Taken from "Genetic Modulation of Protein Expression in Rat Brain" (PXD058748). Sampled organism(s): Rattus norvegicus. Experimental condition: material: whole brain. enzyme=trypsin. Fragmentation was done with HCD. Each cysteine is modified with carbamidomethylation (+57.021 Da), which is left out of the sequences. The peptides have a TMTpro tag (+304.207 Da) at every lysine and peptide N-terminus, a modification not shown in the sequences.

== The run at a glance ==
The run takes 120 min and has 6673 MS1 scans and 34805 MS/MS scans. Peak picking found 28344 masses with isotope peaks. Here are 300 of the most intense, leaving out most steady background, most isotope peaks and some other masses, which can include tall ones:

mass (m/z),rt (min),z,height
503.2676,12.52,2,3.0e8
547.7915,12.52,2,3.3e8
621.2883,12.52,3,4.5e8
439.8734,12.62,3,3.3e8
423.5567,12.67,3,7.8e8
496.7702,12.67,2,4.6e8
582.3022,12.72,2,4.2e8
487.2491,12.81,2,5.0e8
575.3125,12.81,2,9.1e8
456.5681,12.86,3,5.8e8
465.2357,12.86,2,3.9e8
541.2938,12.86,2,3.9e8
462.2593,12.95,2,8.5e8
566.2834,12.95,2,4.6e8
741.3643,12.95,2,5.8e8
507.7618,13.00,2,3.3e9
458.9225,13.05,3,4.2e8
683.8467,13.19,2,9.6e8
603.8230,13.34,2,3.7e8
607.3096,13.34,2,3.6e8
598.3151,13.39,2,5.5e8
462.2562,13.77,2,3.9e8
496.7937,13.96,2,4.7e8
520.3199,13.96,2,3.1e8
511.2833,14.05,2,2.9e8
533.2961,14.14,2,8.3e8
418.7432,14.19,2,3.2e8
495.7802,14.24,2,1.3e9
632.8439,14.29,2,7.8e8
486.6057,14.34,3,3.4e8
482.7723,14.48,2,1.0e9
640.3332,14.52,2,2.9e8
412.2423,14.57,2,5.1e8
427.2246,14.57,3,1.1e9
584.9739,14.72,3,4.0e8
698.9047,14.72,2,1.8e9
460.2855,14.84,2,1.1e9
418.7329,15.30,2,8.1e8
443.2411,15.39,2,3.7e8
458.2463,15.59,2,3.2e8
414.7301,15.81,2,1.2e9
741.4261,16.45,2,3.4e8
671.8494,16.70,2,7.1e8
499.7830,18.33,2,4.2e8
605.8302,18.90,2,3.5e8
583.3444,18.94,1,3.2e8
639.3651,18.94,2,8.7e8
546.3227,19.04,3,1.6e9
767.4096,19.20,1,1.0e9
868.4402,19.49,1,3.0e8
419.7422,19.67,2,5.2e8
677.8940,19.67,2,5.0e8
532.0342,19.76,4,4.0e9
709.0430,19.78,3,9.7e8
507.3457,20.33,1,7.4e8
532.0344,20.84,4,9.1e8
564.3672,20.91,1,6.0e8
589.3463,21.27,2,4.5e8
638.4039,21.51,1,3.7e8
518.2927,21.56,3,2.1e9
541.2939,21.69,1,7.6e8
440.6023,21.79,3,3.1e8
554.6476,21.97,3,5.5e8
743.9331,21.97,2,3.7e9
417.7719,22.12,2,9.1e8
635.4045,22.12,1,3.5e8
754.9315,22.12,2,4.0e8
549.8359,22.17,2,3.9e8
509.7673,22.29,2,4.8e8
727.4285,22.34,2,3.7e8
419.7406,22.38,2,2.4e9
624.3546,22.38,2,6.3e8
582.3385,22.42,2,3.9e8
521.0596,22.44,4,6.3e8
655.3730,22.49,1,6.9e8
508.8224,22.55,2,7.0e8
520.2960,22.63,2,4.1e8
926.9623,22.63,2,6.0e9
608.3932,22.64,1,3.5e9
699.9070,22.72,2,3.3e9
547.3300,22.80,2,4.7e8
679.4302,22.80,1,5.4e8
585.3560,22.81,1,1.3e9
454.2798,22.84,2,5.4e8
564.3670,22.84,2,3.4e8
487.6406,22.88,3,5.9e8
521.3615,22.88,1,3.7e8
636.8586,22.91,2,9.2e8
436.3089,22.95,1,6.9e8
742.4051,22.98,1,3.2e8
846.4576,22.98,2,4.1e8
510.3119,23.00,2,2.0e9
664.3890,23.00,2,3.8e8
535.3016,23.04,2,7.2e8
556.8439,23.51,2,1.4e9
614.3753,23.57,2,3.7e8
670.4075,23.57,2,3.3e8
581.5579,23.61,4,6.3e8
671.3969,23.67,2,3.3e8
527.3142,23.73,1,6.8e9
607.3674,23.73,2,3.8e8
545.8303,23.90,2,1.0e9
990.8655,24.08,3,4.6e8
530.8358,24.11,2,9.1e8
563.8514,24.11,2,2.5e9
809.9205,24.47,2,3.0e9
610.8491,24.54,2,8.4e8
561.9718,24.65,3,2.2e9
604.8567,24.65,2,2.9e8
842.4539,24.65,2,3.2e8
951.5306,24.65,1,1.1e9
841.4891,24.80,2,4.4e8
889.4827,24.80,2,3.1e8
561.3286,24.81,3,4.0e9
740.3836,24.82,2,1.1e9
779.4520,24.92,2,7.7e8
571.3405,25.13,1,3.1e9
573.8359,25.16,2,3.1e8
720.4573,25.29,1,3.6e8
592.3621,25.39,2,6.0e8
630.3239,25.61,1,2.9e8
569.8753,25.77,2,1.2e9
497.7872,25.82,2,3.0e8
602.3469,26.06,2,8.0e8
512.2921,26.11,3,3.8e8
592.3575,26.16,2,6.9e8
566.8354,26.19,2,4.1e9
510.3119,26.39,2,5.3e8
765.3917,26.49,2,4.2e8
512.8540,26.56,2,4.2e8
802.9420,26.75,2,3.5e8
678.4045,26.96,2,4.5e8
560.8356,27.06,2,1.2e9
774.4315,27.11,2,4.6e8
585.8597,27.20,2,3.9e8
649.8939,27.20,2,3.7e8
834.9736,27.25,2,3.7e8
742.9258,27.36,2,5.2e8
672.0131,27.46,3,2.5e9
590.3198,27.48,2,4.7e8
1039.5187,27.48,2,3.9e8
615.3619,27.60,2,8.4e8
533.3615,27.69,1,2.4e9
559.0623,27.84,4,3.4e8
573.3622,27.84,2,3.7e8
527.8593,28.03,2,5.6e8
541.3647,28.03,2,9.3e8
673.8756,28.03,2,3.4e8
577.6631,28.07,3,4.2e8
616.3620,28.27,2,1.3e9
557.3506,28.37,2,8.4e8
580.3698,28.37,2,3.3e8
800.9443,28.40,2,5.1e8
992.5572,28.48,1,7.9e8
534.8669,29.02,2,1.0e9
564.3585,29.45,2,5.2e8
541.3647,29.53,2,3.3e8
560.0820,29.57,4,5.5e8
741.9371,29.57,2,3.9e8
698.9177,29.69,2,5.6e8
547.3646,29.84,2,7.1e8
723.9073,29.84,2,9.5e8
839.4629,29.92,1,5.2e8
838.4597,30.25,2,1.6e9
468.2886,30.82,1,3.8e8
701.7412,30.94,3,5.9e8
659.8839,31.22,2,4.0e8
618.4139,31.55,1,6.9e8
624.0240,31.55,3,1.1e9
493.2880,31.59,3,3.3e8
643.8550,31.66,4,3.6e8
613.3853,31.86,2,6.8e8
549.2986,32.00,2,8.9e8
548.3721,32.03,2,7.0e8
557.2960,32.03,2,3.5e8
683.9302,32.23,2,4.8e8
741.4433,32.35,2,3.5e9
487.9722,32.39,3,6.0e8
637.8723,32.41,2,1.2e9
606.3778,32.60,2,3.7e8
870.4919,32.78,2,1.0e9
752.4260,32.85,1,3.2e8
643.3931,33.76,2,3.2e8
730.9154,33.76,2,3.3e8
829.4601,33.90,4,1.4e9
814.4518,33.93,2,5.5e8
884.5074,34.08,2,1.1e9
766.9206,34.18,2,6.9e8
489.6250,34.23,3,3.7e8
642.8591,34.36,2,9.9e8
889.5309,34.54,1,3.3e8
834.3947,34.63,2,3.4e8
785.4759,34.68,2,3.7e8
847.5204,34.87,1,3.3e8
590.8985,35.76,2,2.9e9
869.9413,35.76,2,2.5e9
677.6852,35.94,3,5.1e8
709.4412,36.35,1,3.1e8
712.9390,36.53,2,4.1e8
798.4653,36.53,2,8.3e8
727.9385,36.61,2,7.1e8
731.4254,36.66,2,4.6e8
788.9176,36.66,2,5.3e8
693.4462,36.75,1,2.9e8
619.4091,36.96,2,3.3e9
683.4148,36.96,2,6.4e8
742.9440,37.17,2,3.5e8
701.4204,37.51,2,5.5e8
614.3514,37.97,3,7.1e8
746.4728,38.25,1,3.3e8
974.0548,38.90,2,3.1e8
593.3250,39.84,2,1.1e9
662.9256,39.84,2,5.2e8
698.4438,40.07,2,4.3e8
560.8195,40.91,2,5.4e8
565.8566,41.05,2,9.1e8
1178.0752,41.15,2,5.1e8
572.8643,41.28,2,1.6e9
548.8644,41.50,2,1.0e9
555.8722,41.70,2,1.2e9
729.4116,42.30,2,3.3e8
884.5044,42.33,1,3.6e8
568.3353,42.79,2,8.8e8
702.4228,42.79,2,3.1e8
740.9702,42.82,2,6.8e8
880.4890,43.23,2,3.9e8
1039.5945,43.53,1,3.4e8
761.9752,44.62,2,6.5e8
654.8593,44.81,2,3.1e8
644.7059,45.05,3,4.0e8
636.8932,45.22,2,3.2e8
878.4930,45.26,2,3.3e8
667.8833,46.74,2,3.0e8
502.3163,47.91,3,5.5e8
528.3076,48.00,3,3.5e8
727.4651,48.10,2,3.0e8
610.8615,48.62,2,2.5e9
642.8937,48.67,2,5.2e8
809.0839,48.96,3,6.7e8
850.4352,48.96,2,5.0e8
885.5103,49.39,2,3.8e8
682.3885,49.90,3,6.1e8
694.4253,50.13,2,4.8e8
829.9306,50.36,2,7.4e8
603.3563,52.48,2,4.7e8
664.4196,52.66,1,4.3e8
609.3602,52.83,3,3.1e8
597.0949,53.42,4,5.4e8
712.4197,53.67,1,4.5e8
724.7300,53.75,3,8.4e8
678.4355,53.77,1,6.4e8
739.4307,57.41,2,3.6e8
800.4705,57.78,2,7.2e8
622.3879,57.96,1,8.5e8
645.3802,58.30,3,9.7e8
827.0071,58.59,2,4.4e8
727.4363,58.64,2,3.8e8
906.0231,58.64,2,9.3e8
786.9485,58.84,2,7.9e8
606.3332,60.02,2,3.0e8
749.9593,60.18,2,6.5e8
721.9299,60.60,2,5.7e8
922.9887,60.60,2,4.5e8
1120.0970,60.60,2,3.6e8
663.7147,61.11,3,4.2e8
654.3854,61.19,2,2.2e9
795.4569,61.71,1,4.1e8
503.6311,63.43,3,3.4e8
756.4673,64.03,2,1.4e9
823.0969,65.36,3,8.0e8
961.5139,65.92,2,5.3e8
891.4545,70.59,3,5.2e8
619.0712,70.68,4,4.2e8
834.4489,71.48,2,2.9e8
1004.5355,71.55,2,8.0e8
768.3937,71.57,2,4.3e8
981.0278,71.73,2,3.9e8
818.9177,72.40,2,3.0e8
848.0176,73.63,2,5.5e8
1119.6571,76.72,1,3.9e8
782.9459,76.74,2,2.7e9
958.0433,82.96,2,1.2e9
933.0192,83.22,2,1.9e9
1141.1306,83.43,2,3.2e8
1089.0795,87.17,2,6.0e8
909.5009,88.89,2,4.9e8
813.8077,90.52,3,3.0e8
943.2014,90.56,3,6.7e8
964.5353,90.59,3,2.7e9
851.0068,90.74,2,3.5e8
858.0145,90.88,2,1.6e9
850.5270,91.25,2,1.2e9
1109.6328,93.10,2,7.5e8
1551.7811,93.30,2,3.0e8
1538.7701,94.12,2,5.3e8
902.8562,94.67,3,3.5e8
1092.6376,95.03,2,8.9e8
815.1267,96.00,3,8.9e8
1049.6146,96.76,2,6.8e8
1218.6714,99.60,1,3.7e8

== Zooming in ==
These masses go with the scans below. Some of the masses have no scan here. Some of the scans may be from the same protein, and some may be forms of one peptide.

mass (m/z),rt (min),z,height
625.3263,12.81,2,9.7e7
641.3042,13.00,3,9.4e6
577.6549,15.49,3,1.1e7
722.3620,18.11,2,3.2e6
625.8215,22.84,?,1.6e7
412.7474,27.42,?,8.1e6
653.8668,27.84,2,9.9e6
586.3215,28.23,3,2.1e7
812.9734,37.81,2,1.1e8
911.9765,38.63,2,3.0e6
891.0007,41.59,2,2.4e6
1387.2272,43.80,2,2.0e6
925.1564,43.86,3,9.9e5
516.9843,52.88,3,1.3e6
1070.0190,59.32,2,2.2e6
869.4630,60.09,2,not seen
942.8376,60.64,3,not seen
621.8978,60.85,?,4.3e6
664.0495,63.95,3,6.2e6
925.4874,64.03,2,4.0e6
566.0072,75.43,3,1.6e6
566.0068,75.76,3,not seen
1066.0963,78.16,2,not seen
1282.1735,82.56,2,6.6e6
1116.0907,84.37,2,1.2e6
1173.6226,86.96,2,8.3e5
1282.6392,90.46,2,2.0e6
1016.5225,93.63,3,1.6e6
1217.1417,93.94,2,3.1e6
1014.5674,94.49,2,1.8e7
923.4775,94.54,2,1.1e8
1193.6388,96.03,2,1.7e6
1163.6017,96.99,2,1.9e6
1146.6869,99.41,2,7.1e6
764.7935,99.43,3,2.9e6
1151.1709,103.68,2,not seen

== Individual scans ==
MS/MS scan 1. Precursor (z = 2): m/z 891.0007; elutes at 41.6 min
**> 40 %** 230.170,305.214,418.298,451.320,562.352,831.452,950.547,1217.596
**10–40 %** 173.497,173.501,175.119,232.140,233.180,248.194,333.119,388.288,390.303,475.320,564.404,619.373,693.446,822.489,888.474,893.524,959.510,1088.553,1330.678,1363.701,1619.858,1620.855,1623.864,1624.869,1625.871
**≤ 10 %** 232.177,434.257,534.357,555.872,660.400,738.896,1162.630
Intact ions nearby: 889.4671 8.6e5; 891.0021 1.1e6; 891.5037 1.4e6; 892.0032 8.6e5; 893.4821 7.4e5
Possible peptides:
1. LGSGPDGAEEIK [almost certain, 99%]
Protein: Ribosomal protein S6 kinase alpha-1 (Rps6ka1, Q63531)
Peak assignments: cleaved tag at 305.214; a1 at 390.303; b1 at 418.298; y1 at 451.320; b2 at 475.320; a3 at 534.357; b3 at 562.352; y2 at 564.404; b4 at 619.373; y3 at 693.446; y4 at 822.489; b6 at 831.452; b7 at 888.474; y5 at 893.524; y6 at 950.547; b8 at 959.510; b9 at 1088.553; y8 at 1162.630; b10 at 1217.596; b11 at 1330.678; y11 at 1363.701

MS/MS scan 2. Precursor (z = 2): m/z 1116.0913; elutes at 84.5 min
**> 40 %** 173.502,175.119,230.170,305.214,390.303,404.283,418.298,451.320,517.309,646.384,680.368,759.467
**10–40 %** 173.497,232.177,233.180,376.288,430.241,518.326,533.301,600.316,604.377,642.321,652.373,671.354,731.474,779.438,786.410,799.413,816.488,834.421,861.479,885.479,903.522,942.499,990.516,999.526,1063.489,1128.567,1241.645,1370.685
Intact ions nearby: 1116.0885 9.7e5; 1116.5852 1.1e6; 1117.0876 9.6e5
Possible peptides:
1. LWQEELNEVGPDAASLR [highly likely, 90%]
Protein: ATP-binding cassette sub-family C member 5 (Abcc5, Q9QYM0)
Peak assignments: y1 at 175.119; cleaved tag at 305.214; a1 at 390.303; b1 at 418.298; y5 at 517.309; b2 at 604.377; y8 at 786.410; b4 at 861.479; y9 at 885.479; b5 at 990.516; y11 at 1128.567; y12 at 1241.645; y13 at 1370.685

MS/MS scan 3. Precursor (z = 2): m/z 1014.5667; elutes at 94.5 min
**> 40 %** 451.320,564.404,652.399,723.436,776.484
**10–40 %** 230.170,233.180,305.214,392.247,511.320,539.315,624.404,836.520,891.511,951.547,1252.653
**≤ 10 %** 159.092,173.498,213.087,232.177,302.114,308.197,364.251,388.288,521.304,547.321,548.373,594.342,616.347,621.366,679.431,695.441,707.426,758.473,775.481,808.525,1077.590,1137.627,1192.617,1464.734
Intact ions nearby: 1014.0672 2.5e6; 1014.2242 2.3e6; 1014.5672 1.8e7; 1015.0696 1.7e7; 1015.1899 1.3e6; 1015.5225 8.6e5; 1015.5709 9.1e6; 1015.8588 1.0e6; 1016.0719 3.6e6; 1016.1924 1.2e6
Possible peptides:
1. SFLALDWDPDLK [almost certain, 99%]
Protein: Ubiquitin carboxyl-terminal hydrolase 15 (Usp15, Q9R085)
Peak assignments: W immonium at 159.092; internal-DP at 213.087; internal-DW at 302.114; cleaved tag at 305.214; a1 at 364.251; b1 at 392.247; y1 at 451.320; a2 at 511.320; b2-H2O at 521.304; b2 at 539.315; y2 at 564.404; a3 at 624.404; b3 at 652.399; y3 at 679.431; a4 at 695.441; b4 at 723.436; y4-H2O at 758.473; y4 at 776.484; a5 at 808.525; b5 at 836.520; y5 at 891.511; b6 at 951.547; y6 at 1077.590; b7 at 1137.627; y7 at 1192.617; b8 at 1252.653; b10 at 1464.734

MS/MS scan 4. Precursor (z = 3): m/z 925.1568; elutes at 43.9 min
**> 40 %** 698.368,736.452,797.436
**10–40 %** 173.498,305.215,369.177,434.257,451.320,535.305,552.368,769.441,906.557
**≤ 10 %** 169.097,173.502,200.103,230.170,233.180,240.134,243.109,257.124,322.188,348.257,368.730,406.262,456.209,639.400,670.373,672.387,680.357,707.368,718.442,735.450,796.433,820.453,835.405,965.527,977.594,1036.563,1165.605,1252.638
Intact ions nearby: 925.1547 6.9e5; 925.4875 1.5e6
Possible peptides:
1. ETYVPAAESSSNQQAGLPSTK [almost certain, 99%]
Protein: RNA-binding protein 5 (Rbm5, B2GV05)
Peak assignments: internal-PA at 169.097; internal-QA at 200.103; internal-PAA at 240.134; internal-NQ at 243.109; internal-QQ at 257.124; cleaved tag at 305.215; y4^2 at 368.730; internal-PAAE at 369.177; a1 at 406.262; b1 at 434.257; y1 at 451.320; internal-PAAES at 456.209; b2 at 535.305; y2 at 552.368; y3 at 639.400; a3 at 670.373; b3-H2O at 680.357; b3 at 698.368; y4-H2O at 718.442; y4 at 736.452; a4 at 769.441; b4 at 797.436; y6 at 906.557; b6 at 965.527; y7 at 977.594; b7 at 1036.563; b8 at 1165.605; b9 at 1252.638

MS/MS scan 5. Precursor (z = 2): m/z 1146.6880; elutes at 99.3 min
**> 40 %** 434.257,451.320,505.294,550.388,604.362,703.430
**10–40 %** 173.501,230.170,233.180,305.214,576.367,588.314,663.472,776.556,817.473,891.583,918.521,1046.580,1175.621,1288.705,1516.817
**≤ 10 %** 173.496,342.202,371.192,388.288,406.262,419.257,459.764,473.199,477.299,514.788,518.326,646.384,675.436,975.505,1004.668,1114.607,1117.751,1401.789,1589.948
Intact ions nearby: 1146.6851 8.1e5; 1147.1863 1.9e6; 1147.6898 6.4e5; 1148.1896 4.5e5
Possible peptides:
1. EAVVNTQELLDLLVK [almost certain, 99%]
Protein: Pre-mRNA-processing-splicing factor 8 (Prpf8, G3V6H2)
Peak assignments: cleaved tag at 305.214; internal-LLD at 342.202; internal-QEL at 371.192; a1 at 406.262; b1 at 434.257; y1 at 451.320; internal-NTQE at 473.199; a2 at 477.299; b2 at 505.294; y2 at 550.388; a3 at 576.367; b3 at 604.362; y3 at 663.472; a4 at 675.436; b4 at 703.430; y4 at 776.556; b5 at 817.473; y5 at 891.583; b6 at 918.521; y6 at 1004.668; b7 at 1046.580; y7 at 1117.751; b8 at 1175.621; b9 at 1288.705; b10 at 1401.789; b11 at 1516.817; y11 at 1589.948

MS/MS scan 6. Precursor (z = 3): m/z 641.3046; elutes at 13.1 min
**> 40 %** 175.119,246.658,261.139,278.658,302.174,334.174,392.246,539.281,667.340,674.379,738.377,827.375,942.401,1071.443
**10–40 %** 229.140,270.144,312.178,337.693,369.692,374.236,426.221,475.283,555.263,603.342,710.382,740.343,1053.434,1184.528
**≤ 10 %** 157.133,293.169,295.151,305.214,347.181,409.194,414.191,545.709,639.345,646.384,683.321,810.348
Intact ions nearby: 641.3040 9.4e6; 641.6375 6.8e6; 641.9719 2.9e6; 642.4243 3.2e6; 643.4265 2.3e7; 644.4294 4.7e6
Possible peptides:
1. SM[Oxidation]QAIEDSGQENHR [almost certain, 99%]
Protein: Long-chain-fatty-acid--CoA ligase 6 (Acsl6, P33124)
Peak assignments: y1 at 175.119; y2-NH3 at 295.151; cleaved tag at 305.214; y2 at 312.178; b1 at 392.246; y3-NH3 at 409.194; y7^2 at 414.191; y3 at 426.221; b2-CH4SO at 475.283; b2 at 539.281; y4 at 555.263; b3-CH4SO at 603.342; a3 at 639.345; b3 at 667.340; b4-CH4SO at 674.379; y5 at 683.321; a4 at 710.382; b4 at 738.377; y6 at 740.343; y7-NH3 at 810.348; y7 at 827.375; y8 at 942.401; y9-H2O at 1053.434; y9 at 1071.443; y10 at 1184.528

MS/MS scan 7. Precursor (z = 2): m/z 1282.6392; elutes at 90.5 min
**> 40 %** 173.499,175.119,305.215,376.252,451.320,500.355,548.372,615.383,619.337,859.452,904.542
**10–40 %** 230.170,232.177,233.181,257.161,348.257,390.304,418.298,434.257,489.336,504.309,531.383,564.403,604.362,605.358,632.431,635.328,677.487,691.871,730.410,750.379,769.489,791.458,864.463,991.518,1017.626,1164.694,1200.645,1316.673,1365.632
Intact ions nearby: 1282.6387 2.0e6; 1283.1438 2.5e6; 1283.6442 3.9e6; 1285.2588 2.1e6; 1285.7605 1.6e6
Possible peptides:
1. AQDMLQEEDLIDEDDILVR [almost certain, 99%]
Protein: Complement C4 (C4, P08649)
Peak assignments: y1 at 175.119; y2-NH3 at 257.161; cleaved tag at 305.215; a1 at 348.257; b1 at 376.252; y4 at 500.355; b2 at 504.309; y5 at 615.383; b3 at 619.337; y6 at 730.410; b4 at 750.379; y7 at 859.452; b6 at 991.518; y10 at 1200.645

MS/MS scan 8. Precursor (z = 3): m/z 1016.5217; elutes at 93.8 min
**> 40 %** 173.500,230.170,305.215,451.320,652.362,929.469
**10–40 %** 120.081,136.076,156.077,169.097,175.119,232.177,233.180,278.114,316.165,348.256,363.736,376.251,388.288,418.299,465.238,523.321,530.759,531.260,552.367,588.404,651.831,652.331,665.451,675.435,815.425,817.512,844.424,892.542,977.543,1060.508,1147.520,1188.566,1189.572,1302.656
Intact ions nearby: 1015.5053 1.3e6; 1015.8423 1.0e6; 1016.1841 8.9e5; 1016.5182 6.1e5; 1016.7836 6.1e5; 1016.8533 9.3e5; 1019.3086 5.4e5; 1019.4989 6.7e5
Possible peptides:
1. AFEYNMQIFSELDQAGSM[Oxidation]LTK [highly likely, 90%]
Protein: Heme oxygenase 2 (Hmox2, P23711)
Peak assignments: F immonium at 120.081; Y immonium at 136.076; internal-YN at 278.114; cleaved tag at 305.215; a1 at 348.256; b1 at 376.251; y1 at 451.320; b2 at 523.321; y2 at 552.367; b3 at 652.362; y3 at 665.451; b4 at 815.425; y6-CH4SO at 892.542; b5 at 929.469; b6 at 1060.508; b7 at 1188.566; b7+i at 1189.572

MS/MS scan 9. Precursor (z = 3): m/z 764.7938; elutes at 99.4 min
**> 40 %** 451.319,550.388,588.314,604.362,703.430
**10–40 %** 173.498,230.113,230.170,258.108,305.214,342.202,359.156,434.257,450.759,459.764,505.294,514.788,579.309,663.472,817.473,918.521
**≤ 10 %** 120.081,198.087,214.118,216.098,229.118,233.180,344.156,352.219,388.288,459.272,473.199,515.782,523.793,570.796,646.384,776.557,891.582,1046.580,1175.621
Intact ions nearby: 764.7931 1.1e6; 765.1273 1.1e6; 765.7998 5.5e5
Same neutral mass as scan 5, at another charge and at about the same time. Recurring here: that scan's b6, b7, b8, y1, y2, y3, y4 and y5.
Possible peptides:
1. EAVVNTQELLDLLVK [almost certain, 99%]
Protein: Pre-mRNA-processing-splicing factor 8 (Prpf8, G3V6H2)
Peak assignments: internal-NT-H2O at 198.087; internal-VN at 214.118; internal-NT at 216.098; internal-LD at 229.118; internal-TQ at 230.113; internal-QE at 258.108; cleaved tag at 305.214; internal-LLD at 342.202; internal-NTQ at 344.156; internal-TQE at 359.156; b1 at 434.257; y1 at 451.319; internal-NTQE at 473.199; b2 at 505.294; y2 at 550.388; b3 at 604.362; y3 at 663.472; b4 at 703.430; y4 at 776.557; b5 at 817.473; y5 at 891.582; b6 at 918.521; b7 at 1046.580; b8 at 1175.621

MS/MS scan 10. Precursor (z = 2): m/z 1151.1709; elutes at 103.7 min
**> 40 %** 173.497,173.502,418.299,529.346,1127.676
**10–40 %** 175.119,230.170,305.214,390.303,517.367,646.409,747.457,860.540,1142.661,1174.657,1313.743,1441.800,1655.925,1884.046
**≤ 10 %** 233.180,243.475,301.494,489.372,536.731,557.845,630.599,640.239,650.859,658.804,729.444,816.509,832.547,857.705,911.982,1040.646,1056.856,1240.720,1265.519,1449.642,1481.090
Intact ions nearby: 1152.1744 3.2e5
Possible peptides:
1. LVETLQADSGLLLDALVAR [almost certain, 99%]
Protein: Nucleolar protein 3 (Nol3, Q62881)
Peak assignments: y1 at 175.119; cleaved tag at 305.214; a1 at 390.303; b1 at 418.299; a2 at 489.372; b2 at 517.367; y5 at 529.346; b3 at 646.409; b4-H2O at 729.444; b4 at 747.457; a5 at 832.547; b5 at 860.540; y10 at 1040.646; y11 at 1127.676; precursor-NH3^2 at 1142.661; b8 at 1174.657; y13 at 1313.743; y14 at 1441.800; y16 at 1655.925; y18 at 1884.046

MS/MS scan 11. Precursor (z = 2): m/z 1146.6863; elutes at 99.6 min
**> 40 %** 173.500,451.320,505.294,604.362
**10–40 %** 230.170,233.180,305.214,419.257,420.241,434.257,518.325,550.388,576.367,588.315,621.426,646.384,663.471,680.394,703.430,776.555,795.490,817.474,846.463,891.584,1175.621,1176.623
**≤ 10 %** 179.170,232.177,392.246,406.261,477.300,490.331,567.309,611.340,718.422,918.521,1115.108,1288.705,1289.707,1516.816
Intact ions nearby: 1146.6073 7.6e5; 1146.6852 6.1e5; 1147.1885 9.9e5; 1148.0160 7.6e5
The same neutral mass as scan 9, at another charge and at about the same time. The peaks in common include that scan's b5, b6, b8, y1, y2, y3, y4 and y5.
Possible peptides:
1. EAVVNTQELLDLLVK [almost certain, 99%]
Protein: Pre-mRNA-processing-splicing factor 8 (Prpf8, G3V6H2)
Peak assignments: cleaved tag at 305.214; a1 at 406.261; b1 at 434.257; y1 at 451.320; a2 at 477.300; b2 at 505.294; y2 at 550.388; a3 at 576.367; b3 at 604.362; y3 at 663.471; b4 at 703.430; y4 at 776.555; b5 at 817.474; y5 at 891.584; b6 at 918.521; b8 at 1175.621; b8+i at 1176.623; b9 at 1288.705; b9+i at 1289.707; b11 at 1516.816
Likely also present: NVQAEEM[Oxidation]VEFSSGLK, charge 2, m/z 1146.60; its peaks: b2 at 518.325; y3 at 621.426; b3 at 646.384; y5 at 795.490; b5 at 846.463

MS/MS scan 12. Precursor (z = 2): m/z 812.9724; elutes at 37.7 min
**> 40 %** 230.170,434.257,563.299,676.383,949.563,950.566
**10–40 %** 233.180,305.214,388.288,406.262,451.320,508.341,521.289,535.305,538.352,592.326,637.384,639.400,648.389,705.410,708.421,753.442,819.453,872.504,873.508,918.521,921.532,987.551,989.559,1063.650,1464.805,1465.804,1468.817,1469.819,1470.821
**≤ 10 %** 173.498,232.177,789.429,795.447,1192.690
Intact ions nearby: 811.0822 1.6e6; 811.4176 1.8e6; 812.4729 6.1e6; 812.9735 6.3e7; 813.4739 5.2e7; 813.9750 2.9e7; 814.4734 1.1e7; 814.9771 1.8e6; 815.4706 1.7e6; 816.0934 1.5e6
Possible peptides:
1. EELPVNTSK [almost certain, 99%]
Protein: Protein LYRIC (Mtdh, Q9Z1W6)
Peak assignments: cleaved tag at 305.214; a1 at 406.262; b1 at 434.257; y1 at 451.320; a2 at 535.305; y2 at 538.352; b2 at 563.299; y3 at 639.400; a3 at 648.389; b3 at 676.383; y4 at 753.442; b5 at 872.504; y6 at 949.563
Likely also present: ESAINVAEGK, charge 2, m/z 813.47; its peaks: y2 at 508.341; b2 at 521.289; b3 at 592.326; y3 at 637.384; b4 at 705.410; y4 at 708.421; b5 at 819.453; b6 at 918.521; y6 at 921.532; b7 at 989.559; y9 at 1192.690

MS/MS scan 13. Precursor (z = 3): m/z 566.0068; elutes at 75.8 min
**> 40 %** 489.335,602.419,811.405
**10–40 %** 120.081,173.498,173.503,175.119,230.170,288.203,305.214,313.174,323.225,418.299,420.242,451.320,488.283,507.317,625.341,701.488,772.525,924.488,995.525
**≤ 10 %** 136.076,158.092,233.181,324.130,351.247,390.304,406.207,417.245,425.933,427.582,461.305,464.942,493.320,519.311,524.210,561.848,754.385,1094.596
Possible peptides:
1. LALVALGEHAELR [almost certain, 99%]
Protein: Voltage-dependent T-type calcium channel subunit alpha-1G (Cacna1g, O54898)
Peak assignments: y1-NH3 at 158.092; y1 at 175.119; y2 at 288.203; cleaved tag at 305.214; y5^2 at 313.174; internal-GEH at 324.130; a1 at 390.304; y7^2 at 406.207; y3 at 417.245; b1 at 418.299; y4 at 488.283; b2 at 489.335; b3 at 602.419; y5 at 625.341; b4 at 701.488; y6 at 754.385; b5 at 772.525; y7 at 811.405; y8 at 924.488; y9 at 995.525; y10 at 1094.596

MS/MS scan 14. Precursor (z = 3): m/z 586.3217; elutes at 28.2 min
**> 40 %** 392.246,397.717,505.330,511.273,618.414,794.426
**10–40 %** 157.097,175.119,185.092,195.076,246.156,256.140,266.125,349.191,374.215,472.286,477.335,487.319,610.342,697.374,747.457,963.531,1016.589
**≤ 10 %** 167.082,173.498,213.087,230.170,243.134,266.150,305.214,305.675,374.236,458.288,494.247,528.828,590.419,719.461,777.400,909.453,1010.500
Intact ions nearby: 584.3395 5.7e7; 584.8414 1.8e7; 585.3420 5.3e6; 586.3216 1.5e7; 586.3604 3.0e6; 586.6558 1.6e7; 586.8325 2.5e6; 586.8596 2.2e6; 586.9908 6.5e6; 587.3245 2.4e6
Possible peptides:
1. SILETDPSVHQAR [almost certain, 99%]
Protein: Tetratricopeptide repeat domain 1 (Ttc1, A0ABK0LFF9)
Peak assignments: internal-PS-CO at 157.097; internal-PS-H2O at 167.082; y1 at 175.119; internal-PS at 185.092; internal-DP at 213.087; internal-LE at 243.134; y2 at 246.156; y4^2 at 256.140; internal-HQ at 266.125; cleaved tag at 305.214; y5^2 at 305.675; y6^2 at 349.191; y3 at 374.215; b1 at 392.246; y7^2 at 397.717; a2 at 477.335; b2-H2O at 487.319; y4-NH3 at 494.247; b2 at 505.330; y4 at 511.273; a3 at 590.419; y5 at 610.342; b3 at 618.414; y6 at 697.374; a4 at 719.461; b4 at 747.457; y7-NH3 at 777.400; y7 at 794.426; y8 at 909.453; b6 at 963.531; y9 at 1010.500

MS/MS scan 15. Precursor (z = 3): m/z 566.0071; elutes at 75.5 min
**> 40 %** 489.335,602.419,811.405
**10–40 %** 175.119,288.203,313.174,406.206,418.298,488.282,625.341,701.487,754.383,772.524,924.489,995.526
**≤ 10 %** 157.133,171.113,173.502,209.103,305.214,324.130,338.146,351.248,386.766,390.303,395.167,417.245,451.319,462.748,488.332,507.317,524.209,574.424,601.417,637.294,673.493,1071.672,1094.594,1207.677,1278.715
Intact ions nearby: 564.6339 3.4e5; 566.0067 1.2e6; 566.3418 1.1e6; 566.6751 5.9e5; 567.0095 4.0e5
Same precursor as scan 13 and at about the same time. Recurring here: that scan's y5, y5^2, y6, y7, y7^2, y8, y9 and y10.
Possible peptides:
1. LALVALGEHAELR [almost certain, 99%]
Protein: Voltage-dependent T-type calcium channel subunit alpha-1G (Cacna1g, O54898)
Peak assignments: internal-VA at 171.113; y1 at 175.119; internal-HA at 209.103; y2 at 288.203; cleaved tag at 305.214; y5^2 at 313.174; internal-GEH at 324.130; internal-EHA at 338.146; a1 at 390.303; internal-GEHA at 395.167; y7^2 at 406.206; y3 at 417.245; b1 at 418.298; y8^2 at 462.748; y4 at 488.282; b2 at 489.335; a3 at 574.424; b3 at 602.419; y5 at 625.341; a4 at 673.493; b4 at 701.487; y6 at 754.383; b5 at 772.524; y7 at 811.405; y8 at 924.489; y9 at 995.526; b8 at 1071.672; y10 at 1094.594; y11 at 1207.677; y12 at 1278.715

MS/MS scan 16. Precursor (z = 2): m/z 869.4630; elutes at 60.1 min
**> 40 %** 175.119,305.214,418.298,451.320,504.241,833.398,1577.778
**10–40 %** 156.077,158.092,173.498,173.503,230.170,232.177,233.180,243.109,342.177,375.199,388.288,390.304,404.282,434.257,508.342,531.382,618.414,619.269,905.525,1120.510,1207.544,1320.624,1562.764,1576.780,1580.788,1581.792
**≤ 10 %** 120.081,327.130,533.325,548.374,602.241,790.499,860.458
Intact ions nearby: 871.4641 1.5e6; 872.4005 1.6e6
Possible peptides:
1. LLSATDTLDEAER [almost certain, 99%]
Protein: Acetylcholinesterase (Ache, P37136)
Peak assignments: y1-NH3 at 158.092; y1 at 175.119; cleaved tag at 305.214; y3 at 375.199; a1 at 390.304; b1 at 418.298; y4 at 504.241; b2 at 531.382; y5-NH3 at 602.241; b3 at 618.414; y5 at 619.269; b5 at 790.499; y7 at 833.398; precursor-H2O^2 at 860.458; b6 at 905.525; y10 at 1120.510; y11 at 1207.544; y12 at 1320.624

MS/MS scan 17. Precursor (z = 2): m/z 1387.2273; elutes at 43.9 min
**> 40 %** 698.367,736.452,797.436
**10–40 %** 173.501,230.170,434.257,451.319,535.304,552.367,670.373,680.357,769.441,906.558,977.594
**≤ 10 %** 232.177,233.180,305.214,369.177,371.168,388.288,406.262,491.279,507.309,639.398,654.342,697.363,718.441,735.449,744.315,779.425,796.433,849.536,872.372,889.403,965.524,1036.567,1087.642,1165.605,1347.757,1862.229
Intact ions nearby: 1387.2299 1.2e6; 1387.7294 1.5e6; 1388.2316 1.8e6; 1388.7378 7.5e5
The same neutral mass as scan 4, at another charge and at about the same time. Shared peaks include that scan's b7, b8, y1, y2, y3, y4, y6 and y7.
Possible peptides:
1. ETYVPAAESSSNQQAGLPSTK [almost certain, 99%]
Protein: RNA-binding protein 5 (Rbm5, B2GV05)
Peak assignments: cleaved tag at 305.214; internal-PAAE at 369.177; internal-NQQ at 371.168; a1 at 406.262; b1 at 434.257; y1 at 451.319; a2 at 507.309; b2 at 535.304; y2 at 552.367; y3 at 639.398; a3 at 670.373; b3-H2O at 680.357; b3 at 698.367; y4-H2O at 718.441; y4 at 736.452; a4 at 769.441; b4-H2O at 779.425; b4 at 797.436; y5 at 849.536; y6 at 906.558; b6 at 965.524; y7 at 977.594; b7 at 1036.567; y8-H2O at 1087.642; b8 at 1165.605; y10 at 1347.757

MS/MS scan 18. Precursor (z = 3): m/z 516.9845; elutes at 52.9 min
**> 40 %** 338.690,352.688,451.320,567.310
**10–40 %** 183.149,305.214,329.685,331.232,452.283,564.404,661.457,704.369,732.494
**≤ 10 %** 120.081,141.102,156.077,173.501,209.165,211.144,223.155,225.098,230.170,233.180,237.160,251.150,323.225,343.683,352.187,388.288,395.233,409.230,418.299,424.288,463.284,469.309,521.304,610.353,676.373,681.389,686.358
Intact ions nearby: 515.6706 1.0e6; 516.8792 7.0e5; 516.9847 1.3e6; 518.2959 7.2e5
Possible peptides:
1. DFHAIIPK [about even, 45%]
2. DFHAIPIK [less likely, 20%]
3. something else [less likely, 35%]
These differ by one swap of neighbours.
Protein: IKAROS family zinc finger 1 (Ikzf1, A0ABK0L4K5), if the peptide is right
Peak assignments under the best match: F immonium at 120.081; internal-IP-CO at 183.149; internal-IP at 211.144; cleaved tag at 305.214; y3^2 at 331.232; b3-H2O^2 at 343.683; b3^2 at 352.688; y1 at 451.320; b2 at 567.310; y3 at 661.457; a3 at 676.373; b3-H2O at 686.358; b3 at 704.369

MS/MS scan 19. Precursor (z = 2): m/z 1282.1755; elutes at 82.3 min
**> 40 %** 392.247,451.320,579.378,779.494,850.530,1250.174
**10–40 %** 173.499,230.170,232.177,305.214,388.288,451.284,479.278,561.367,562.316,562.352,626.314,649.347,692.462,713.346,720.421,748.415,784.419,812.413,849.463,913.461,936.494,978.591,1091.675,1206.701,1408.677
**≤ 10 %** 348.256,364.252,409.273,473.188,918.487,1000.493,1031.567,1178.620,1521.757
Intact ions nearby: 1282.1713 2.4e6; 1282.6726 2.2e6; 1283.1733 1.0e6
Possible peptides:
1. SSM[Oxidation]SVTSLEDDLQASIQK [almost certain, 99%]
Protein: Sideroflexin-1 (Sfxn1, Q63965)
Peak assignments: cleaved tag at 305.214; a1 at 364.252; b1 at 392.247; a2 at 451.284; y1 at 451.320; internal-LEDD at 473.188; b2 at 479.278; y2-H2O at 561.367; b3-CH4SO at 562.316; y2-NH3 at 562.352; y2 at 579.378; b3 at 626.314; b4-CH4SO at 649.347; y3 at 692.462; b4 at 713.346; b5-CH4SO at 748.415; y4 at 779.494; a5 at 784.419; b5 at 812.413; b6-CH4SO at 849.463; y5 at 850.530; b6 at 913.461; b7-CH4SO at 936.494; y6 at 978.591; b7 at 1000.493; y7 at 1091.675; b9-CH4SO at 1178.620; y8 at 1206.701; precursor-CH4SO^2 at 1250.174; b11-CH4SO at 1408.677; b12-CH4SO at 1521.757

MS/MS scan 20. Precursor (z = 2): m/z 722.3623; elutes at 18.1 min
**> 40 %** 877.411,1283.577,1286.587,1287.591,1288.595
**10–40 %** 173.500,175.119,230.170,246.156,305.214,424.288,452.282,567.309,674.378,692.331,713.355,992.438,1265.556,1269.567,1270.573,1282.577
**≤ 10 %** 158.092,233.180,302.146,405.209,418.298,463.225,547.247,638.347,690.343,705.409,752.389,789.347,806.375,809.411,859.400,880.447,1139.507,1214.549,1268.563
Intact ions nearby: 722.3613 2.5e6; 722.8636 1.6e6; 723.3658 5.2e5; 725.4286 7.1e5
Possible peptides:
1. FDANGATGSGSR [almost certain, 99%]
Protein: G protein-coupled receptor 162 (Gpr162, D4AAS1)
Peak assignments: y1-NH3 at 158.092; y1 at 175.119; y3-NH3 at 302.146; cleaved tag at 305.214; a1 at 424.288; b1 at 452.282; y5 at 463.225; y6-NH3 at 547.247; b2 at 567.309; b3 at 638.347; y8 at 692.331; precursor-H2O^2 at 713.355; b4 at 752.389; y9-NH3 at 789.347; y9 at 806.375; b5 at 809.411; y10-H2O at 859.400; y10 at 877.411; b6 at 880.447; y11 at 992.438

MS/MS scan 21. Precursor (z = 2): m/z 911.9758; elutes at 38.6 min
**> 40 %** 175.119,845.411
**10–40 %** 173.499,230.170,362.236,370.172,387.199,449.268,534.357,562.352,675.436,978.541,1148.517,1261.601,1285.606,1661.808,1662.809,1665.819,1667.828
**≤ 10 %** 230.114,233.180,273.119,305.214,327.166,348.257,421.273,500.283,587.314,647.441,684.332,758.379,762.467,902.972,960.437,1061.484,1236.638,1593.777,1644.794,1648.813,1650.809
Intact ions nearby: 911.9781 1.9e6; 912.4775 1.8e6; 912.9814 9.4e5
Possible peptides:
1. GSLISTDSGNSLPDR [almost certain, 99%]
Protein: Dedicator of cytokinesis 9 (Dock9, F1LSM8)
Peak assignments: y1 at 175.119; y2-NH3 at 273.119; cleaved tag at 305.214; b1 at 362.236; y3-NH3 at 370.172; y3 at 387.199; a2 at 421.273; b2 at 449.268; y4 at 500.283; a3 at 534.357; b3 at 562.352; y5 at 587.314; a4 at 647.441; b4 at 675.436; y6-NH3 at 684.332; y7 at 758.379; b5 at 762.467; y8 at 845.411; precursor-H2O^2 at 902.972; y9 at 960.437; b7 at 978.541; y10 at 1061.484; y11 at 1148.517; b10 at 1236.638; y12 at 1261.601

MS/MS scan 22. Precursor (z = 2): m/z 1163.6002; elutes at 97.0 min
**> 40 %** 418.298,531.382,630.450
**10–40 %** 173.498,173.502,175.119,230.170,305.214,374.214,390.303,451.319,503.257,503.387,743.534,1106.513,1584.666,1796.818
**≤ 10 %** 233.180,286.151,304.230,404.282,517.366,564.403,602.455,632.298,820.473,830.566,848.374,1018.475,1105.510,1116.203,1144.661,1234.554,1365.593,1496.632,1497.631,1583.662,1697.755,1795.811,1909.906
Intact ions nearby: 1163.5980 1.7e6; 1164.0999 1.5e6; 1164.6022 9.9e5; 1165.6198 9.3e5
Possible peptides:
1. LIVISMMESGLSEEEAQR [almost certain, 99%]
Protein: Malic enzyme (Me2, A0A0G2K502)
Peak assignments: y1 at 175.119; y2-NH3 at 286.151; cleaved tag at 305.214; y3 at 374.214; a1 at 390.303; b1 at 418.298; y4 at 503.257; a2 at 503.387; b2 at 531.382; a3 at 602.455; b3 at 630.450; y5 at 632.298; b4 at 743.534; b5 at 830.566; y7 at 848.374; y9 at 1018.475; y10 at 1105.510; y10+i at 1106.513; y11 at 1234.554; y12 at 1365.593; y13 at 1496.632; y13+i at 1497.631; y14 at 1583.662; y14+i at 1584.666; y16 at 1795.811

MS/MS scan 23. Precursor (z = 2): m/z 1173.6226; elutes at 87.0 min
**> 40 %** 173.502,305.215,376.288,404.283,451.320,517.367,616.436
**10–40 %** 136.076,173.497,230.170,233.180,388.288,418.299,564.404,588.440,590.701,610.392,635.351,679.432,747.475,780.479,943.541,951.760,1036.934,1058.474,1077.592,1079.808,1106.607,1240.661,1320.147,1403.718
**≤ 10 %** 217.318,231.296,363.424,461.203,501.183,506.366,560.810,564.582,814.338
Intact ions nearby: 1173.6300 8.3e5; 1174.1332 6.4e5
Possible peptides:
1. VLVMTNDYYYTDIK [highly likely, 90%]
Protein: Voltage-dependent calcium channel subunit alpha-2/delta-3 (Cacna2d3, Q8CFG5)
Peak assignments: Y immonium at 136.076; cleaved tag at 305.215; a1 at 376.288; b1 at 404.283; y1 at 451.320; b2 at 517.367; y2 at 564.404; a3 at 588.440; b3 at 616.436; y3 at 679.432; b4 at 747.475; y4 at 780.479; y5 at 943.541; b7 at 1077.592; y6 at 1106.607; b8 at 1240.661; b9 at 1403.718

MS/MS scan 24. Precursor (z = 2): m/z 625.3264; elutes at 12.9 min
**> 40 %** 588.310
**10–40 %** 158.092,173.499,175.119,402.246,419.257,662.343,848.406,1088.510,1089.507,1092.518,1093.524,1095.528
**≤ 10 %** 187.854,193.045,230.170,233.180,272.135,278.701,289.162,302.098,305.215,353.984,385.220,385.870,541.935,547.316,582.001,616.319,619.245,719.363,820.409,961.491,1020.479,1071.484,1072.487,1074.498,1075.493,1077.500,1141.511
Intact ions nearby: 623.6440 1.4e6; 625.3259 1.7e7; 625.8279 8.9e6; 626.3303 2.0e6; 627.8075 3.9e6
Possible peptides:
1. NQDGEINR [almost certain, 99%]
Protein: Ring finger protein 214 (Rnf214, D4A3V4)
Peak assignments: y1-NH3 at 158.092; y1 at 175.119; y2-NH3 at 272.135; y2 at 289.162; internal-DGE at 302.098; cleaved tag at 305.215; y3-NH3 at 385.220; y3 at 402.246; b1 at 419.257; b2 at 547.316; y5 at 588.310; precursor-H2O^2 at 616.319; b3 at 662.343; b4 at 719.363; a5 at 820.409; b5 at 848.406; b6 at 961.491

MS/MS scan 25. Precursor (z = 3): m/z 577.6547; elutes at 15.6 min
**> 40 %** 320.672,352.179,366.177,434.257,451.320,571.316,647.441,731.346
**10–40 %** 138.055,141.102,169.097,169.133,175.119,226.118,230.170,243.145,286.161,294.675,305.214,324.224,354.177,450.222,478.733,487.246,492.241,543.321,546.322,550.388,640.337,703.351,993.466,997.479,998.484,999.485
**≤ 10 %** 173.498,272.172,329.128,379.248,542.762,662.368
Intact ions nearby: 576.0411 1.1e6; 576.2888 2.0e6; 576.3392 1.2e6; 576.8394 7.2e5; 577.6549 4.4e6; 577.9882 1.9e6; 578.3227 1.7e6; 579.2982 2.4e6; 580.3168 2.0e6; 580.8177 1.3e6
Possible peptides:
1. EHCPAGQPVK [almost certain, 99%]
Protein: Pre-mRNA-processing-splicing factor 8 (Prpf8, G3V6H2)
Peak assignments: internal-PA-CO at 141.102; internal-PA at 169.097; internal-QP at 226.118; b2^2 at 286.161; cleaved tag at 305.214; y3^2 at 324.224; internal-CPA at 329.128; internal-PAGQ at 354.177; b3^2 at 366.177; b1 at 434.257; b5^2 at 450.222; y1 at 451.320; b6^2 at 478.733; b7^2 at 542.762; a2 at 543.321; y2 at 550.388; b2 at 571.316; y3 at 647.441; a3 at 703.351; b3 at 731.346

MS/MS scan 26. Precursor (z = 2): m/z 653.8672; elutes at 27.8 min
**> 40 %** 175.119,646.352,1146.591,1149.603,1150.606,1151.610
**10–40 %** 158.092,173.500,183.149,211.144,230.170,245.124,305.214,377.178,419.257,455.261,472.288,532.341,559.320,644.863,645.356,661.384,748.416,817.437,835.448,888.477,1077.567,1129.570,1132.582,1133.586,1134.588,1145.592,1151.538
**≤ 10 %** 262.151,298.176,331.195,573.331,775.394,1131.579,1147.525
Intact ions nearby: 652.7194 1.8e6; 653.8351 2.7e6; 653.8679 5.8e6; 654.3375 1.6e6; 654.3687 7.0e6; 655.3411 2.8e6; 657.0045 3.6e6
Possible peptides:
1. NLESSPLSR [almost certain, 99%]
Protein: P-type phospholipid transporter (Abca1, A0A8I5ZLK5)
Peak assignments: y1-NH3 at 158.092; y1 at 175.119; y2-NH3 at 245.124; y2 at 262.151; internal-SPL at 298.176; cleaved tag at 305.214; b1 at 419.257; y4-NH3 at 455.261; y4 at 472.288; b2 at 532.341; y5 at 559.320; precursor-H2O^2 at 644.863; precursor-NH3^2 at 645.356; y6 at 646.352; b3 at 661.384; b4 at 748.416; y7 at 775.394; b5-H2O at 817.437; b5 at 835.448; y8 at 888.477

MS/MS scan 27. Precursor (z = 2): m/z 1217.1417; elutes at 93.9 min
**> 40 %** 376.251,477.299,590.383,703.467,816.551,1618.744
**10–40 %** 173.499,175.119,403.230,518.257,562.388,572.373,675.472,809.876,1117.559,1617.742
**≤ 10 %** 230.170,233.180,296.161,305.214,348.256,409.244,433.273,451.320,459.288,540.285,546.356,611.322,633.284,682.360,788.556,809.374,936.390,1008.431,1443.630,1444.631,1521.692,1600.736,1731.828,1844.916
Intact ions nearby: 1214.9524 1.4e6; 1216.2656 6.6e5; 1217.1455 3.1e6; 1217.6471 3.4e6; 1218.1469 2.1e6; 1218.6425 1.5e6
Possible peptides:
1. ATLLLPPTLMAASSEDDIDR [almost certain, 99%]
Protein: Phosphatase and actin regulator 1 (Phactr1, P62024)
Peak assignments: y1 at 175.119; internal-PPT at 296.161; cleaved tag at 305.214; a1 at 348.256; b1 at 376.251; y3 at 403.230; internal-LPPT at 409.244; b2-H2O at 459.288; b2 at 477.299; y4 at 518.257; internal-PPTLM at 540.285; a3 at 562.388; b3-H2O at 572.373; b3 at 590.383; internal-PPTLMA at 611.322; y5 at 633.284; a4 at 675.472; b4 at 703.467; a5 at 788.556; y15^2 at 809.374; b5 at 816.551; y8 at 936.390; y15 at 1617.742

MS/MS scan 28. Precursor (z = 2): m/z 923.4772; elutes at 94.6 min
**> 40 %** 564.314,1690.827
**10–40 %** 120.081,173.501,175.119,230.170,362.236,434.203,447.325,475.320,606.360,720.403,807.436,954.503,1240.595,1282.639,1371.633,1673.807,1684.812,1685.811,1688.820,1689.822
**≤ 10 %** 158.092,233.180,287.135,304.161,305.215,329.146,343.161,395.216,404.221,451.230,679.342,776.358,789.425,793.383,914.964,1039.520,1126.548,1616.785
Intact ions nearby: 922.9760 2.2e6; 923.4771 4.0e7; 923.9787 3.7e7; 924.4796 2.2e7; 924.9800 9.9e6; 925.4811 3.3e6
Possible peptides:
1. GIMNSFVNDIFER [almost certain, 99%]
Protein: Histone H2B type 1 (Q00715)
Peak assignments: F immonium at 120.081; y1-NH3 at 158.092; y1 at 175.119; y2-NH3 at 287.135; y2 at 304.161; cleaved tag at 305.215; internal-VND at 329.146; internal-NDI at 343.161; b1 at 362.236; y3-NH3 at 434.203; a2 at 447.325; y3 at 451.230; b2 at 475.320; y4 at 564.314; b3 at 606.360; y5 at 679.342; b4 at 720.403; y6-NH3 at 776.358; b5-H2O at 789.425; y6 at 793.383; b5 at 807.436; precursor-NH3^2 at 914.964; b6 at 954.503; y8 at 1039.520; y9 at 1126.548; y10 at 1240.595; b9 at 1282.639; y11 at 1371.633

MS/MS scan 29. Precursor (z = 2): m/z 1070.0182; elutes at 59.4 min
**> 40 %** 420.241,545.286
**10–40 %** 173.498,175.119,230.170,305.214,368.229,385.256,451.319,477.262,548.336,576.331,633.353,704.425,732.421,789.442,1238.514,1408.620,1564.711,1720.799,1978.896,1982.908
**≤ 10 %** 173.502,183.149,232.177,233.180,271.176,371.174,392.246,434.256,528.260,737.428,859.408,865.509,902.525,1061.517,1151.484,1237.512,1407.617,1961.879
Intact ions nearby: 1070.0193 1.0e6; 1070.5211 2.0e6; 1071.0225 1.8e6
Possible peptides:
1. DGVGVGISCMAQDCPLR [almost certain, 99%]
Protein: E3 ubiquitin-protein ligase ARIH2 (Arih2, A0A8I6A0Y1)
Peak assignments: y1 at 175.119; y2-NH3 at 271.176; cleaved tag at 305.214; y3-NH3 at 368.229; internal-CPL at 371.174; y3 at 385.256; a1 at 392.246; b1 at 420.241; b2 at 477.262; y4-NH3 at 528.260; y4 at 545.286; a3 at 548.336; b3 at 576.331; b4 at 633.353; a5 at 704.425; b5 at 732.421; b6 at 789.442; y7 at 859.408; b7 at 902.525; y10 at 1237.512; y12 at 1407.617

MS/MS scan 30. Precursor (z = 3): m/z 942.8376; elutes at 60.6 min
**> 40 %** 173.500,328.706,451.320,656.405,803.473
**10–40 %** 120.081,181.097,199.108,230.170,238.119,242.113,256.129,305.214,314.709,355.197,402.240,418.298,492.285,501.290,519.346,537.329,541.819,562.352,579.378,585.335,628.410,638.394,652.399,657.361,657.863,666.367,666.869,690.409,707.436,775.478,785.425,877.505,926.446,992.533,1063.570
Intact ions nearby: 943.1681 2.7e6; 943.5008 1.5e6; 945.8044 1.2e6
Possible peptides:
1. LTHFPTVSGSPASLADSM[Oxidation]QQK [highly likely, 90%]
Protein: MCTS family member 2 (Hm13, A0A8I6A6G8)
Peak assignments: F immonium at 120.081; internal-PT-H2O at 181.097; internal-PT at 199.108; internal-SPA-H2O at 238.119; internal-GSP at 242.113; internal-SPA at 256.129; cleaved tag at 305.214; b3^2 at 328.706; b4^2 at 402.240; b1 at 418.298; y1 at 451.320; b6-H2O^2 at 492.285; b6^2 at 501.290; b2 at 519.346; b7-H2O^2 at 541.819; y2-NH3 at 562.352; y2 at 579.378; b8-H2O^2 at 585.335; a3 at 628.410; b3-H2O at 638.394; b3 at 656.405; b10-H2O^2 at 657.361; b10-H2O^2+i at 657.863; b10^2 at 666.367; b10^2+i at 666.869; y3-NH3 at 690.409; y3 at 707.436; a4 at 775.478; b4 at 803.473; y5-CH4SO at 877.505; y6-CH4SO at 992.533; y7-CH4SO at 1063.570

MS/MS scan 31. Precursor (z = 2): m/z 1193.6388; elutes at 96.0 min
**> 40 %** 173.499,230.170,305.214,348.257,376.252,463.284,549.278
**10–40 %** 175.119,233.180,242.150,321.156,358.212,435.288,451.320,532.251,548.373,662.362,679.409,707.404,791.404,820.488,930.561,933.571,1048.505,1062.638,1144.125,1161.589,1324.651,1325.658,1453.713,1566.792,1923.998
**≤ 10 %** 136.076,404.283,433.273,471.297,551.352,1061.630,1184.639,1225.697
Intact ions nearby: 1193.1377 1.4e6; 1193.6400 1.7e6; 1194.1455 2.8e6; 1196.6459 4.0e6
Possible peptides:
1. ASPFLLQYIQEEIPNYR picked at isotope +1 [highly likely, 90%]
Peak assignments: Y immonium at 136.076; y1 at 175.119; internal-LQ at 242.150; cleaved tag at 305.214; y2-NH3 at 321.156; a1 at 348.257; internal-PFL at 358.212; b1 at 376.252; a2 at 435.288; b2 at 463.284; internal-PFLL at 471.297; y4-NH3 at 532.251; y4 at 549.278; y5 at 662.362; a4 at 679.409; b4 at 707.404; y6 at 791.404; b5 at 820.488; b6 at 933.571; y8 at 1048.505; b7 at 1061.630; b7+i at 1062.638; y9 at 1161.589; y10 at 1324.651; y10+i at 1325.658

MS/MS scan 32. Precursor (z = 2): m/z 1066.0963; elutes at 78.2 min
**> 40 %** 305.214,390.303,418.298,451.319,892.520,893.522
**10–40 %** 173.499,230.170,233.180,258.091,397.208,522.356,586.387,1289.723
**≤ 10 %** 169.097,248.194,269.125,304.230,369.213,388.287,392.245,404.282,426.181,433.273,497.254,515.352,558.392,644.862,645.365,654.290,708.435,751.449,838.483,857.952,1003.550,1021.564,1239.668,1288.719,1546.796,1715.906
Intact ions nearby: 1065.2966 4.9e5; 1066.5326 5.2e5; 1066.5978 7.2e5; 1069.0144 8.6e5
Possible peptides:
1. LPAPCPGLEPSWAK [almost certain, 99%]
Protein: Voltage-dependent T-type calcium channel subunit alpha-1G (Cacna1g, O54898)
Peak assignments: internal-PA at 169.097; internal-PC at 258.091; cleaved tag at 305.214; a1 at 390.303; internal-PGLE at 397.208; b1 at 418.298; internal-PAPC at 426.181; y1 at 451.319; b2 at 515.352; y2 at 522.356; a3 at 558.392; b3 at 586.387; y9^2 at 644.862; y9^2+i at 645.365; internal-PCPGLE at 654.290; y3 at 708.435; y5 at 892.520; y5+i at 893.522; y6-H2O at 1003.550; y6 at 1021.564; b9 at 1239.668; y9 at 1288.719

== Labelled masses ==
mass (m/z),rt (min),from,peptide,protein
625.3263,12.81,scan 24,NQDGEINR,Rnf214
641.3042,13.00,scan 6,SM[Oxidation]QAIEDSGQENHR,Acsl6
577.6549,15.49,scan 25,EHCPAGQPVK,Prpf8
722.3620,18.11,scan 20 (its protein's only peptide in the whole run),FDANGATGSGSR,Gpr162 (rests on one peptide)
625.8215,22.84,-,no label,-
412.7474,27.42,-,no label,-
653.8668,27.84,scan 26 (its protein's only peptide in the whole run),NLESSPLSR,Abca1 (rests on one peptide)
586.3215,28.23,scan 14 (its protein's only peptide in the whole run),SILETDPSVHQAR,Ttc1 (rests on one peptide)
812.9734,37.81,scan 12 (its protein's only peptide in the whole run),EELPVNTSK,Mtdh (rests on one peptide)
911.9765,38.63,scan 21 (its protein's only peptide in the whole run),GSLISTDSGNSLPDR,Dock9 (rests on one peptide)
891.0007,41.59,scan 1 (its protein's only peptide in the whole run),LGSGPDGAEEIK,Rps6ka1 (rests on one peptide)
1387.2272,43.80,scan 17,ETYVPAAESSSNQQAGLPSTK,Rbm5
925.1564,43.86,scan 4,ETYVPAAESSSNQQAGLPSTK,Rbm5
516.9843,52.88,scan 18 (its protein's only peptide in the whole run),DFHAIIPK (only a guess),"Ikzf1, if the peptide is right (rests on one peptide)"
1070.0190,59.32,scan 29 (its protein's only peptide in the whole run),DGVGVGISCMAQDCPLR,Arih2 (rests on one peptide)
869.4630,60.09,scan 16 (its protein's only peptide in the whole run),LLSATDTLDEAER,Ache (rests on one peptide)
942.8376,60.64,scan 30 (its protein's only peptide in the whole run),LTHFPTVSGSPASLADSM[Oxidation]QQK,Hm13 (rests on one peptide)
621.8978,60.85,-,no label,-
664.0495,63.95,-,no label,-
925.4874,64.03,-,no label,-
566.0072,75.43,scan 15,LALVALGEHAELR,Cacna1g
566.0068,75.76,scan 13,LALVALGEHAELR,Cacna1g
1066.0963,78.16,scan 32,LPAPCPGLEPSWAK,Cacna1g
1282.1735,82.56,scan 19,SSM[Oxidation]SVTSLEDDLQASIQK,Sfxn1
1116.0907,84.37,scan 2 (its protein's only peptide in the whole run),LWQEELNEVGPDAASLR,Abcc5 (rests on one peptide)
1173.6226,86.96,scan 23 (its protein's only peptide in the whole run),VLVMTNDYYYTDIK,Cacna2d3 (rests on one peptide)
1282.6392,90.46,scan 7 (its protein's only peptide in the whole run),AQDMLQEEDLIDEDDILVR,C4 (rests on one peptide)
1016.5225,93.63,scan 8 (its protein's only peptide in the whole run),AFEYNMQIFSELDQAGSM[Oxidation]LTK,Hmox2 (rests on one peptide)
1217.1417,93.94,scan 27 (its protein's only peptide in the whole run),ATLLLPPTLMAASSEDDIDR,Phactr1 (rests on one peptide)
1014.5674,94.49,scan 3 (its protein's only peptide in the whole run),SFLALDWDPDLK,Usp15 (rests on one peptide)
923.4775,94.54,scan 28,GIMNSFVNDIFER,Histone H2B type 1 (Q00715)
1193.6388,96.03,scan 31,ASPFLLQYIQEEIPNYR picked at isotope +1,-
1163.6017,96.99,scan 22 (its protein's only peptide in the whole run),LIVISMMESGLSEEEAQR,Me2 (rests on one peptide)
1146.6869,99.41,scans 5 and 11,EAVVNTQELLDLLVK,Prpf8
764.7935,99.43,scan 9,EAVVNTQELLDLLVK,Prpf8
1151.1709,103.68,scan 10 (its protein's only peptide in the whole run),LVETLQADSGLLLDALVAR,Nol3 (rests on one peptide)

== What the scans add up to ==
- Scans 5, 9, 11 and 25: 2 peptides of Pre-mRNA-processing-splicing factor 8 (Prpf8, G3V6H2). These scans cover residues 433-442 and 1276-1290 of its 2335 residues.
- Scans 13, 15 and 32: 2 peptides of Voltage-dependent T-type calcium channel subunit alpha-1G (Cacna1g, O54898). These scans cover residues 998-1010 and 2071-2084 of its 2254 residues.